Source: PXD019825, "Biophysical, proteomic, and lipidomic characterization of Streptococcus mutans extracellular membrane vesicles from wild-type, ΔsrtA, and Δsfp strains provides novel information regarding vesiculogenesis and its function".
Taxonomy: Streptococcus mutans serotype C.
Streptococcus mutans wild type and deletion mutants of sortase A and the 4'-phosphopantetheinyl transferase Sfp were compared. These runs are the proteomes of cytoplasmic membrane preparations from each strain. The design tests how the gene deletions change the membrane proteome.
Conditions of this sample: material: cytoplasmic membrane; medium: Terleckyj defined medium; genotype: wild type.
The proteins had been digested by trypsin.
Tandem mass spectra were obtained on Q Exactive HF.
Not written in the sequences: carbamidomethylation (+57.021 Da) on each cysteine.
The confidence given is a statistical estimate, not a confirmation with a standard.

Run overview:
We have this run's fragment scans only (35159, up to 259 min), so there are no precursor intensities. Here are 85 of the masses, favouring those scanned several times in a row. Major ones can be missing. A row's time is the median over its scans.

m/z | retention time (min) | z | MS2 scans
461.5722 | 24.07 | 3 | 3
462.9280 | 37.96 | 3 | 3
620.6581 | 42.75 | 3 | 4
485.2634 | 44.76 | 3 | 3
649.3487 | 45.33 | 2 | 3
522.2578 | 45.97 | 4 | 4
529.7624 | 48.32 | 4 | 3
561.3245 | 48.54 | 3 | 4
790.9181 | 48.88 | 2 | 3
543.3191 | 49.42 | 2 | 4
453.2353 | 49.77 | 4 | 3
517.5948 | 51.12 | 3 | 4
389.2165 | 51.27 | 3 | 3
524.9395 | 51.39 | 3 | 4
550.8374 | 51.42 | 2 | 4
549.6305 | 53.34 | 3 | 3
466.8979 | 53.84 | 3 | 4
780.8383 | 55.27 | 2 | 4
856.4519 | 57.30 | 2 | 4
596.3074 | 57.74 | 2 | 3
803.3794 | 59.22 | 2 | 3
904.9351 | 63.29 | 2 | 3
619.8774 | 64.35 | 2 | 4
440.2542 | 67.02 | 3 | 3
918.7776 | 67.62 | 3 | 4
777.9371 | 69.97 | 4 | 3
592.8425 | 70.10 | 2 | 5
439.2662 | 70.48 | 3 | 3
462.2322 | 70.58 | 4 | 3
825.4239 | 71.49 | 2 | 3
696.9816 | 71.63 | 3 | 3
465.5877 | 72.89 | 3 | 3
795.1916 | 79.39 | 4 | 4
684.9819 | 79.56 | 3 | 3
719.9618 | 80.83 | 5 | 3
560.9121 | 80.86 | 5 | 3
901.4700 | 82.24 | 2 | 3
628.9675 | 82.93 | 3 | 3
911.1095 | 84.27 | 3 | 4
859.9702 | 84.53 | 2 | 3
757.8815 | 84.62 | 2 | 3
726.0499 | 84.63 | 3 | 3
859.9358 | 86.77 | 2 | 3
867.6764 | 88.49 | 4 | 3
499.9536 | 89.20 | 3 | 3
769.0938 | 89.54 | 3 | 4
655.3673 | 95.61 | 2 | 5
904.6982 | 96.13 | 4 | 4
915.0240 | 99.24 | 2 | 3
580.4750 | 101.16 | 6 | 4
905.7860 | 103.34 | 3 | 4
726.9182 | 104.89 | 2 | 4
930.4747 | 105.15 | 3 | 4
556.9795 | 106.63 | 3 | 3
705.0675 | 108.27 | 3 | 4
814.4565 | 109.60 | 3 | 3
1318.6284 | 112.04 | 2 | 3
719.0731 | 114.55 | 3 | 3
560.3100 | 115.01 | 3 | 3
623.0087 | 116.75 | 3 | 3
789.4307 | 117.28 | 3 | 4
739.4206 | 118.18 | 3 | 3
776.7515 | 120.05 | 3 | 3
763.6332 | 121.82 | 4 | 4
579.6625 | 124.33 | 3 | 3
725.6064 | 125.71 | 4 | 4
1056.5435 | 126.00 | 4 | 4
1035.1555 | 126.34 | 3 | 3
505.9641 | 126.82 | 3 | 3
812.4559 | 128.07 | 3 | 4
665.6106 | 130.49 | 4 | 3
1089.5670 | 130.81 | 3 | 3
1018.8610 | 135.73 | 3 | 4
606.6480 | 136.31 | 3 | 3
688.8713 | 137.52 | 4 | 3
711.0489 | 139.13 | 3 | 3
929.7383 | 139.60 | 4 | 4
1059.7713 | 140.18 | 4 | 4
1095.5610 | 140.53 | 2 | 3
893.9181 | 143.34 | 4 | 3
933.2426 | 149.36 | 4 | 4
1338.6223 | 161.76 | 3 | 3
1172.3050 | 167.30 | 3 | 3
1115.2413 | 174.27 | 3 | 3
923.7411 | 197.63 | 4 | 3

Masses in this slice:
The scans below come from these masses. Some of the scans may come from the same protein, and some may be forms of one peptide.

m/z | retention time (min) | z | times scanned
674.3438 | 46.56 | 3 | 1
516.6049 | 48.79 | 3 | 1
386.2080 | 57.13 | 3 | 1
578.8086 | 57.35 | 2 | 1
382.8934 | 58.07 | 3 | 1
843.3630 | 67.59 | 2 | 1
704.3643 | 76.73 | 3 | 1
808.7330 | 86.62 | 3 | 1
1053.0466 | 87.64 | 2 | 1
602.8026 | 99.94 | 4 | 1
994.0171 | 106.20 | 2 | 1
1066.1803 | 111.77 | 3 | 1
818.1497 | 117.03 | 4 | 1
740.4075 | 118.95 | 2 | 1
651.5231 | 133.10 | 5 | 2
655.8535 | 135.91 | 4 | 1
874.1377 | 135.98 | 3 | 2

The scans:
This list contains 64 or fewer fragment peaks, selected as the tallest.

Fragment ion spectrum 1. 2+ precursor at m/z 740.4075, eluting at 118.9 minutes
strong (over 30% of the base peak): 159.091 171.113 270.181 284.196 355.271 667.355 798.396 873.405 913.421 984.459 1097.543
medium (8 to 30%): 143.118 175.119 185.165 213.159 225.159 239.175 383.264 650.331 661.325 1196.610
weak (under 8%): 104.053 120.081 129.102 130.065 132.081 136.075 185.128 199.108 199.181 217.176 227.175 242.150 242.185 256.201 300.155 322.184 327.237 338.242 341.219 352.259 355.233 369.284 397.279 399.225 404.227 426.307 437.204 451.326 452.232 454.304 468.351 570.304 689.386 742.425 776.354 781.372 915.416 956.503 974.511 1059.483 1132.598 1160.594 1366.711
Sequence: IGLVIADMPTFFR - 0.99
Ion assignments: 104.053 (immonium M), 120.081 (immonium F), 143.118 (a2), 171.113 (b2), 175.119 (y1), 185.128 (int IA), 185.165 (int LV-CO), 199.108 (int PT), 213.159 (int LV), 256.201 (a3), 270.181 (int GLV), 284.196 (b3), 300.155 (int IAD), 322.184 (y2), 355.271 (a4), 383.264 (b4), 397.279 (int LVIA), 399.225 (int VIAD), 452.232 (y3-NH3), 570.304 (y4), 650.331 (y5-NH3), 667.355 (y5), 781.372 (y6-NH3), 798.396 (y6), 913.421 (y7), 984.459 (y8), 1097.543 (y9), 1196.610 (y10), 1366.711 (y12)

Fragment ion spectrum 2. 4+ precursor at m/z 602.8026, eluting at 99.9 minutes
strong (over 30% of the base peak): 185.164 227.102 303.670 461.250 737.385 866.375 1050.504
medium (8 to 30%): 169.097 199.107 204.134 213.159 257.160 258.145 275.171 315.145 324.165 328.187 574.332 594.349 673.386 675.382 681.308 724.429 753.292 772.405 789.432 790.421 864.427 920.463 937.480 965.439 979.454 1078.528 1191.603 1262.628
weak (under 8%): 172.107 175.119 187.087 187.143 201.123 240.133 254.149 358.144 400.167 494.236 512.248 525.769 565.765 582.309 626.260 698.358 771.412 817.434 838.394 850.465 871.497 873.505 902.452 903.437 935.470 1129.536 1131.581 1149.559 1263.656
Sequence: IVDAWNEHLIAPEMNTLWQK - 0.90
Ion assignments: 169.097 (int AP), 185.164 (a2), 199.107 (int PE-CO), 213.159 (b2), 227.102 (int PE), 257.160 (y2-H2O), 258.145 (y2-NH3), 275.171 (y2), 315.145 (int WQ), 328.187 (b3), 358.144 (int PEM), 461.250 (y3), 494.236 (int NEHL), 574.332 (y4), 675.382 (y5), 771.412 (y6-H2O), 772.405 (y6-NH3), 789.432 (y6), 902.452 (y7-H2O), 903.437 (y7-NH3), 920.463 (y7), 965.439 (b8), 1078.528 (b9), 1129.536 (y9-NH3), 1191.603 (b10)

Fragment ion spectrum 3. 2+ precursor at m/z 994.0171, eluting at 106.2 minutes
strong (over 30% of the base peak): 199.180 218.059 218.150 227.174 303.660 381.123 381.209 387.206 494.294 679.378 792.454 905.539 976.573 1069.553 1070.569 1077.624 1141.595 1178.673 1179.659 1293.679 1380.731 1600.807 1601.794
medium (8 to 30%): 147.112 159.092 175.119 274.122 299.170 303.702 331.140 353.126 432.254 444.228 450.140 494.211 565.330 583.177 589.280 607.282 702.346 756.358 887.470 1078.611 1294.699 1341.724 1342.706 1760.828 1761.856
Sequence: IICGYSDTTALLNAIYAK - 0.99
Ion assignments: 147.112 (y1), 199.180 (a2), 218.059 (int CG), 218.150 (y2), 227.174 (b2), 274.122 (int IC), 299.170 (int LNA), 331.140 (int ICG), 381.123 (int CGY), 381.209 (y3), 387.206 (b3), 444.228 (b4), 494.294 (y4), 565.330 (y5), 589.280 (b5-H2O), 607.282 (b5), 679.378 (y6), 792.454 (y7), 905.539 (y8), 976.573 (y9), 1077.624 (y10), 1178.673 (y11), 1293.679 (y12), 1380.731 (y13), 1600.807 (y15), 1760.828 (y16)

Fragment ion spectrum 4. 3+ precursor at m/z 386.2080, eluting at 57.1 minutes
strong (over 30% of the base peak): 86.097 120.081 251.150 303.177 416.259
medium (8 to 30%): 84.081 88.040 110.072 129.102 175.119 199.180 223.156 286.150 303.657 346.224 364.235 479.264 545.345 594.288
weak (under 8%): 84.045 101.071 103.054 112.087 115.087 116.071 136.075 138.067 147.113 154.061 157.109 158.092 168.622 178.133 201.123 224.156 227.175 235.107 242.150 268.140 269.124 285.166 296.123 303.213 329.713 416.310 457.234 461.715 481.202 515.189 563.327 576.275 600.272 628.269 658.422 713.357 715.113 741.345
Sequence: HLIDDFIQR - 0.99
Ion assignments: 84.045 (immonium Q-NH3), 86.097 (immonium L/I), 88.040 (immonium D), 101.071 (immonium Q), 110.072 (immonium H), 112.087 (immonium R-NH3), 120.081 (immonium F), 157.109 (y1-H2O), 158.092 (y1-NH3), 175.119 (y1), 199.180 (int LI-CO), 223.156 (a2), 227.175 (int LI), 242.150 (int IQ), 251.150 (b2), 285.166 (y2-H2O), 286.150 (y2-NH3), 303.177 (y2), 346.224 (b3-H2O), 364.235 (b3), 416.259 (y3), 479.264 (b4), 563.327 (y4), 576.275 (b5-H2O), 594.288 (b5), 713.357 (a6), 741.345 (b6)

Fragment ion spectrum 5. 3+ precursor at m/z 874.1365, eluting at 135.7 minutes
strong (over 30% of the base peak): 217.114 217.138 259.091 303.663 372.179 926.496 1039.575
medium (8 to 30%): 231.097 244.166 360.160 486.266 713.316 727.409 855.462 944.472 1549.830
Sequence: EELIDMLVKPADNILAQLQQNPK - 0.90
Ion assignments: 231.097 (a2), 244.166 (y2), 259.091 (b2), 360.160 (int IDM), 372.179 (b3), 486.266 (y4), 713.316 (b6-H2O), 727.409 (y6), 855.462 (y7), 926.496 (y8), 1039.575 (y9), 1549.830 (y14)

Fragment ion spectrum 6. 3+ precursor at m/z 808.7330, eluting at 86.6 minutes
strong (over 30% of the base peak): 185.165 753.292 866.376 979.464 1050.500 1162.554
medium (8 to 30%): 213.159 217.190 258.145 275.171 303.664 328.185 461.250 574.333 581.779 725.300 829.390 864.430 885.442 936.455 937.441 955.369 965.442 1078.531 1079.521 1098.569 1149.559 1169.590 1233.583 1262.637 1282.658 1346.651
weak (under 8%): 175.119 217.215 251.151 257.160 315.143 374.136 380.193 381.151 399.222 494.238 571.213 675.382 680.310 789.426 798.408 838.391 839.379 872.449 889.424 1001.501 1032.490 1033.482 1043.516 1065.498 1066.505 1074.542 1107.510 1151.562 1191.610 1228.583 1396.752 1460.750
Compared with scan 2, this peptide measures about 16.00 Da heavier. Shared peaks include scan 2's b8, b9, b10, y2, y3, y4, y5 and y6. Moved by the same mass: that scan's y7 to 936.455.
Sequence: IVDAWNEHLIAPEM(+15.99)NTLWQK - 0.90
Ion assignments: 185.165 (a2), 213.159 (b2), 251.151 (int HL), 257.160 (y2-H2O), 258.145 (y2-NH3), 275.171 (y2), 315.143 (int WQ), 328.185 (b3), 374.136 (int PEM(+15.99)), 380.193 (int EHL), 381.151 (int NEH), 399.222 (b4), 461.250 (y3), 574.333 (y4), 581.779 (y9++), 675.382 (y5), 789.426 (y6), 936.455 (y7), 965.442 (b8), 1001.501 (y8-CH4SO), 1065.498 (y8), 1066.505 (b18-H2O++), 1078.531 (b9), 1162.554 (y9), 1169.590 (y10-CH4SO), 1191.610 (b10), 1233.583 (y10), 1262.637 (b11), 1346.651 (y11)

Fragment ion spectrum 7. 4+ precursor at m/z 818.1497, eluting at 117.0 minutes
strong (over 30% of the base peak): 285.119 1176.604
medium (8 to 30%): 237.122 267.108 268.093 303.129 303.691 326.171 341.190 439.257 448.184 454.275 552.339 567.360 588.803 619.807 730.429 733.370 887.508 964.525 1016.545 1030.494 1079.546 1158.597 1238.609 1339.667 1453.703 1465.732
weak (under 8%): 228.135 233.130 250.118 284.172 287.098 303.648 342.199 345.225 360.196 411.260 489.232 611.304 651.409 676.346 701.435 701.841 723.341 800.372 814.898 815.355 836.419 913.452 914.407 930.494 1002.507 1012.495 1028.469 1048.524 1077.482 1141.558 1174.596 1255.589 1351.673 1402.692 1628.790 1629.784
Sequence: NSTYPIDLIVSHM(+15.99)SEINYPDFSYLLGHK - 0.90
Ion assignments: 228.135 (int IN), 284.172 (y2), 285.119 (b3-H2O), 303.129 (b3), 326.171 (int PID), 341.190 (y3), 342.199 (int IDL), 439.257 (int PIDL), 448.184 (b4-H2O), 454.275 (y4), 489.232 (int YPID), 552.339 (int PIDLI), 567.360 (y5), 588.803 (y10++), 651.409 (int PIDLIV), 730.429 (y6), 964.525 (y8), 1077.482 (y18++), 1079.546 (y9), 1158.597 (y10-H2O), 1176.604 (y10), 1339.667 (y11), 1402.692 (y24++), 1453.703 (y12)

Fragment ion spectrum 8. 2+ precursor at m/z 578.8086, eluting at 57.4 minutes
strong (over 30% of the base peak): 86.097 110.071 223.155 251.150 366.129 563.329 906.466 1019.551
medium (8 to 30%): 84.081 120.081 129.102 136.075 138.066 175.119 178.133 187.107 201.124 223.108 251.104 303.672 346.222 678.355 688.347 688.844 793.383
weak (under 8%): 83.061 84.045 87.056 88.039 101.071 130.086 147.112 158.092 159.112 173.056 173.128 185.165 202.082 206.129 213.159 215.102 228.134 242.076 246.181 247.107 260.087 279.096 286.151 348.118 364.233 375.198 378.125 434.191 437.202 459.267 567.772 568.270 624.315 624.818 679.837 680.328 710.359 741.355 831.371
Same neutral mass as scan 4, in a different charge state and at about the same time. The peaks in common include scan 4's b2, b3, b6, y1 and y4.
Sequence: HLIDDFIQR - 0.99
Ion assignments: 84.045 (immonium Q-NH3), 86.097 (immonium L/I), 88.039 (immonium D), 101.071 (immonium Q), 110.071 (immonium H), 120.081 (immonium F), 158.092 (y1-NH3), 175.119 (y1), 223.155 (a2), 251.150 (b2), 286.151 (y2-NH3), 346.222 (b3-H2O), 364.233 (b3), 563.329 (y4), 678.355 (y5), 741.355 (b6), 793.383 (y6), 906.466 (y7), 1019.551 (y8)

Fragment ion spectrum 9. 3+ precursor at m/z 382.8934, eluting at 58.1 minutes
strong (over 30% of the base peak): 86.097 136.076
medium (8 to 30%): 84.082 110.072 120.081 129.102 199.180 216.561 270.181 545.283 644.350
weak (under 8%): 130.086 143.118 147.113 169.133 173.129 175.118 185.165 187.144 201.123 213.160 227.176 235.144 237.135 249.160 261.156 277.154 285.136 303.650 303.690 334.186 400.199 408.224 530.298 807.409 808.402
Sequence: LLLYVHFNK - 0.99
Ion assignments: 84.082 (immonium K-NH3), 86.097 (immonium L/I), 110.072 (immonium H), 120.081 (immonium F), 129.102 (y1-H2O), 130.086 (y1-NH3), 136.076 (immonium Y), 147.113 (y1), 199.180 (a2), 227.176 (b2), 237.135 (int VH), 249.160 (int LY-CO), 261.156 (y2), 277.154 (int LY), 285.136 (int HF), 400.199 (int YVH), 408.224 (y3), 545.283 (y4), 644.350 (y5), 807.409 (y6)

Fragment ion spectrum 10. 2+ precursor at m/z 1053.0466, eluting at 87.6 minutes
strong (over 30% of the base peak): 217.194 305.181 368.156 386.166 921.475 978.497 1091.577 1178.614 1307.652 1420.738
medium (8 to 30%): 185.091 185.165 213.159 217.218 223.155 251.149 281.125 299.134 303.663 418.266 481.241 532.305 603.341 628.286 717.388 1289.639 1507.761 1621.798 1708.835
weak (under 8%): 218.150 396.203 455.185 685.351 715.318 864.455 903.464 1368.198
Sequence: VLSPSNSIESLGGFNANLSAK - 0.99
Ion assignments: 185.091 (int SP), 185.165 (a2), 213.159 (b2), 218.150 (y2), 281.125 (int PSN-H2O), 299.134 (int PSN), 305.181 (y3), 386.166 (int SPSN), 418.266 (y4), 481.241 (y10-NH3++), 532.305 (y5), 603.341 (y6), 685.351 (b7), 717.388 (y7), 864.455 (y8), 903.464 (y18++), 921.475 (y9), 978.497 (y10), 1091.577 (y11), 1178.614 (y12), 1289.639 (y13-H2O), 1307.652 (y13), 1420.738 (y14), 1507.761 (y15), 1621.798 (y16), 1708.835 (y17)

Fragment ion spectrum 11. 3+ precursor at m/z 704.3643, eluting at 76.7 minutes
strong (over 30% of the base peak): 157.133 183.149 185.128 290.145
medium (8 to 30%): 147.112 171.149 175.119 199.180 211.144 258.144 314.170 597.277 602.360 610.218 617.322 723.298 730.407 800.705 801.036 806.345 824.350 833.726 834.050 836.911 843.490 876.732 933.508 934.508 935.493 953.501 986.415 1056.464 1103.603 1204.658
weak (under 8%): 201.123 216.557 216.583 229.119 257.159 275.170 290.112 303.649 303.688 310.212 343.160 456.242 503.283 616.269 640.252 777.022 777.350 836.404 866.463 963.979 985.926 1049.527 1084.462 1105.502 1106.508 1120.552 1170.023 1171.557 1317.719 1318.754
Sequence: AIDN(+0.98)NQHITPYLLNDIQK - 0.55; or AIDNN(+0.98)QHITPYLLNDIQK - 0.25; or AIDNNQ(+0.98)HITPYLLNDIQK - 0.20
Positional isomers that this scan does not fully resolve.
Ion assignments, taking the likeliest candidate: 147.112 (y1), 157.133 (a2), 185.128 (b2), 257.159 (y2-H2O), 258.144 (y2-NH3), 275.170 (y2), 343.160 (int LND), 456.242 (int LLND), 503.283 (y4), 617.322 (y5), 640.252 (b6-NH3), 730.407 (y6), 843.490 (y7), 963.979 (y16++), 1103.603 (y9), 1204.658 (y10)

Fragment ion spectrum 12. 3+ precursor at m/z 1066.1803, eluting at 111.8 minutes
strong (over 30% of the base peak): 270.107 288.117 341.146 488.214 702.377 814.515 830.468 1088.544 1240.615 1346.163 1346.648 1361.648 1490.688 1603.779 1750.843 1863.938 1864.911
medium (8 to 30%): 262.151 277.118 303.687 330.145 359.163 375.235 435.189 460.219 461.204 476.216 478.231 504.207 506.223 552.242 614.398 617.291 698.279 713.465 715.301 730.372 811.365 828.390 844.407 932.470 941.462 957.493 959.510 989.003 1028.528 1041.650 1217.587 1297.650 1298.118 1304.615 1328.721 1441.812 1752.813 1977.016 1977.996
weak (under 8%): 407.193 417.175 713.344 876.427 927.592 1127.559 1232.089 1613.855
Sequence: GTEFAPNPENYILFLEGSEEEKPTEISR - 0.99
Ion assignments: 262.151 (y2), 270.107 (b3-H2O), 277.118 (int EF), 288.117 (b3), 341.146 (int NPE), 375.235 (y3), 407.193 (a4), 417.175 (b4-H2O), 435.189 (b4), 478.231 (a5), 488.214 (b5-H2O), 504.207 (int PENY), 506.223 (b5), 552.242 (int PNPEN), 617.291 (int PENYI), 702.377 (y6), 715.301 (int PNPENY), 730.372 (int PENYIL), 830.468 (y7), 932.470 (y16++), 959.510 (y8), 989.003 (y17++), 1088.544 (y9), 1127.559 (y19++), 1217.587 (y10), 1232.089 (y21-NH3++), 1240.615 (y21++), 1297.650 (y22++), 1304.615 (y11), 1346.163 (y23++), 1361.648 (y12), 1490.688 (y13), 1603.779 (y14), 1750.843 (y15), 1863.938 (y16), 1977.016 (y17)

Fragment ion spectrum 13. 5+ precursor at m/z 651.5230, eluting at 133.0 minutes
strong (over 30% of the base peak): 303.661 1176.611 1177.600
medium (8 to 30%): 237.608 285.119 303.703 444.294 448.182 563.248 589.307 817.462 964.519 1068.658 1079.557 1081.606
Sequence: NSTYPIDLIVSHMSEINYPDFSYLLGHK - 0.60
Ion assignments: 285.119 (b3-H2O), 448.182 (b4-H2O), 563.248 (b5), 817.462 (y7), 1079.557 (y9), 1176.611 (y10)

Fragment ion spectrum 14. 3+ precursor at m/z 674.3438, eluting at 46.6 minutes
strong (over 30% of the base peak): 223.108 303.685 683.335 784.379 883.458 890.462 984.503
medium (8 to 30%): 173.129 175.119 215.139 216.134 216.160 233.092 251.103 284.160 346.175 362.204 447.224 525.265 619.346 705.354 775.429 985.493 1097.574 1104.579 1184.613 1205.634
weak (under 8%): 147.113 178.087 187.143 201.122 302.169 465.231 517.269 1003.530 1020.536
Sequence: no reliable match
A peptide near this m/z would explain some peaks: YSLTVTGTYSQK [z=2] - 147.113 (y1), 251.103 (b2), 362.204 (y3), 465.231 (b4), 525.265 (y4), 683.335 (y6), 784.379 (y7), 883.458 (y8), 984.503 (y9), 1184.613 (y11)

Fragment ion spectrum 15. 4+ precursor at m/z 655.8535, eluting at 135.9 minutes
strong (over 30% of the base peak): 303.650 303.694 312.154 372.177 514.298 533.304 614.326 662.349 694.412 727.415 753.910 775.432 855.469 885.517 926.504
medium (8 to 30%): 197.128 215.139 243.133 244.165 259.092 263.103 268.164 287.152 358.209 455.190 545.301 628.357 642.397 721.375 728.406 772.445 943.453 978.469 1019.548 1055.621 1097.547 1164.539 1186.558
The same neutral mass as scan 5, at another charge and at about the same time. Shared peaks include scan 5's b2, b3, y2, y6, y7 and y8.
Sequence: EELIDMLVKPADNILAQLQQNPK - 0.90
Ion assignments: 244.165 (y2), 259.092 (b2), 358.209 (y3), 372.177 (b3), 614.326 (y5), 727.415 (y6), 855.469 (y7), 926.504 (y8)
Probable second peptide in the scan: VPAILEAVESVVGRPAFVSFDADKLEGSLTR [z=5] - 197.128 (b2), 268.164 (b3), 533.304 (y5), 662.349 (y6), 694.412 (b7), 775.432 (y7)

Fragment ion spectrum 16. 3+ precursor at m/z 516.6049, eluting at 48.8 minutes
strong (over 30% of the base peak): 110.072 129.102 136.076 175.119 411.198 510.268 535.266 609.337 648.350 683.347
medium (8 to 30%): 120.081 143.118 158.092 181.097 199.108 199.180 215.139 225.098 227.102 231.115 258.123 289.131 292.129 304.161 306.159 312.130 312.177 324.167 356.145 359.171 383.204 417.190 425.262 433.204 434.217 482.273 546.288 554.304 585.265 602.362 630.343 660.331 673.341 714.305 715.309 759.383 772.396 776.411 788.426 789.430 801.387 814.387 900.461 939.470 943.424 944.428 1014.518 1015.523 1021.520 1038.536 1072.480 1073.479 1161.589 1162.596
Sequence: VSSHVVYQLTQMR - 0.99
Ion assignments: 110.072 (immonium H), 136.076 (immonium Y), 158.092 (y1-NH3), 175.119 (y1), 215.139 (int LT), 225.098 (int SH), 289.131 (y2-NH3), 292.129 (int YQ), 306.159 (y2), 312.130 (int SSH), 324.167 (int SHV), 383.204 (a4), 411.198 (b4), 417.190 (y3-NH3), 434.217 (y3), 482.273 (a5), 510.268 (b5), 535.266 (y4), 609.337 (b6), 630.343 (y5-H2O), 648.350 (y5), 759.383 (y6-NH3), 772.396 (b7), 776.411 (y6), 900.461 (b8), 939.470 (y7), 1021.520 (y8-NH3), 1038.536 (y8)
Probable second peptide in the scan: QFTPEEMEELHR [z=3] - 312.177 (y2), 425.262 (y3), 554.304 (y4), 683.347 (y5), 814.387 (y6), 943.424 (y7)

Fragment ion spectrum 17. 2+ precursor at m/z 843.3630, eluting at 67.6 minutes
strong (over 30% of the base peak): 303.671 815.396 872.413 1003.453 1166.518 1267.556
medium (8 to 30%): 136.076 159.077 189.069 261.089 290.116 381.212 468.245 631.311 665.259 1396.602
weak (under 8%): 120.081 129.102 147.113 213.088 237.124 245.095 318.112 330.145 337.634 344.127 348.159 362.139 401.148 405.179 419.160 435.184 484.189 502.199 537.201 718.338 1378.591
Sequence: TGMETYMGPSYSSFK - 0.99
Ion assignments: 120.081 (immonium F), 129.102 (y1-H2O), 136.076 (immonium Y), 147.113 (y1), 159.077 (b2), 189.069 (int GM), 261.089 (int ME), 290.116 (b3), 318.112 (int GME), 344.127 (int MET-H2O), 362.139 (int MET), 381.212 (y3), 401.148 (b4-H2O), 405.179 (int GPSY), 419.160 (b4), 435.184 (int PSYS), 468.245 (y4), 502.199 (b5-H2O), 631.311 (y5), 665.259 (b6-H2O), 718.338 (y6), 815.396 (y7), 872.413 (y8), 1003.453 (y9), 1166.518 (y10), 1267.556 (y11), 1378.591 (y12-H2O), 1396.602 (y12)

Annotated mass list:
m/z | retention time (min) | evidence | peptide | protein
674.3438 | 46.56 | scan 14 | unlabelled | -
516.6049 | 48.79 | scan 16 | VSSHVVYQLTQMR | rgpF
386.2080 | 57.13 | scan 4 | HLIDDFIQR | rgpF
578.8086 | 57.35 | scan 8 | HLIDDFIQR | rgpF
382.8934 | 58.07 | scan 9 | LLLYVHFNK | rgpF
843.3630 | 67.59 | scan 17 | TGMETYMGPSYSSFK | LD-carboxypeptidase (A0AAX1K178)
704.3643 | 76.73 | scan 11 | AIDN(+0.98)NQHITPYLLNDIQK (site uncertain) | rgpF
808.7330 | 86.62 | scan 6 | IVDAWNEHLIAPEM(+15.99)NTLWQK | rgpF
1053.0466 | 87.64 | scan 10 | VLSPSNSIESLGGFNANLSAK | LD-carboxypeptidase (A0AAX1K178)
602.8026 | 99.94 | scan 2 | IVDAWNEHLIAPEMNTLWQK | rgpF
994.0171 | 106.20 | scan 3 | IICGYSDTTALLNAIYAK | LD-carboxypeptidase (A0AAX1K178)
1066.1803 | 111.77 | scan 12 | GTEFAPNPENYILFLEGSEEEKPTEISR | LD-carboxypeptidase (A0AAX1K178)
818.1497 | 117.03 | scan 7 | NSTYPIDLIVSHM(+15.99)SEINYPDFSYLLGHK | rgpF
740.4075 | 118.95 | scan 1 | IGLVIADMPTFFR | rgpF
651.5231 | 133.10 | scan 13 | NSTYPIDLIVSHMSEINYPDFSYLLGHK (uncertain) | rgpF, if the peptide is right
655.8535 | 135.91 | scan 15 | EELIDMLVKPADNILAQLQQNPK | rgpF
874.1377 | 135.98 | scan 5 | EELIDMLVKPADNILAQLQQNPK | rgpF

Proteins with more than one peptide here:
- Scans 1, 2, 4, 5, 6, 7, 8, 9, 11, 15 and 16: 8 peptides of RgpFc protein (rgpF, Q8DUS1). These scans cover residues 4-12, 16-28, 54-62, 226-271, 387-422 and 426-445 of its 583 residues. Scan 13 may belong here too.
- Scans 3, 10, 12 and 17: 4 peptides of LD-carboxypeptidase (IGS65_006985, A0AAX1K178). These scans cover residues 12-32, 105-137 and 210-237 of its 318 residues.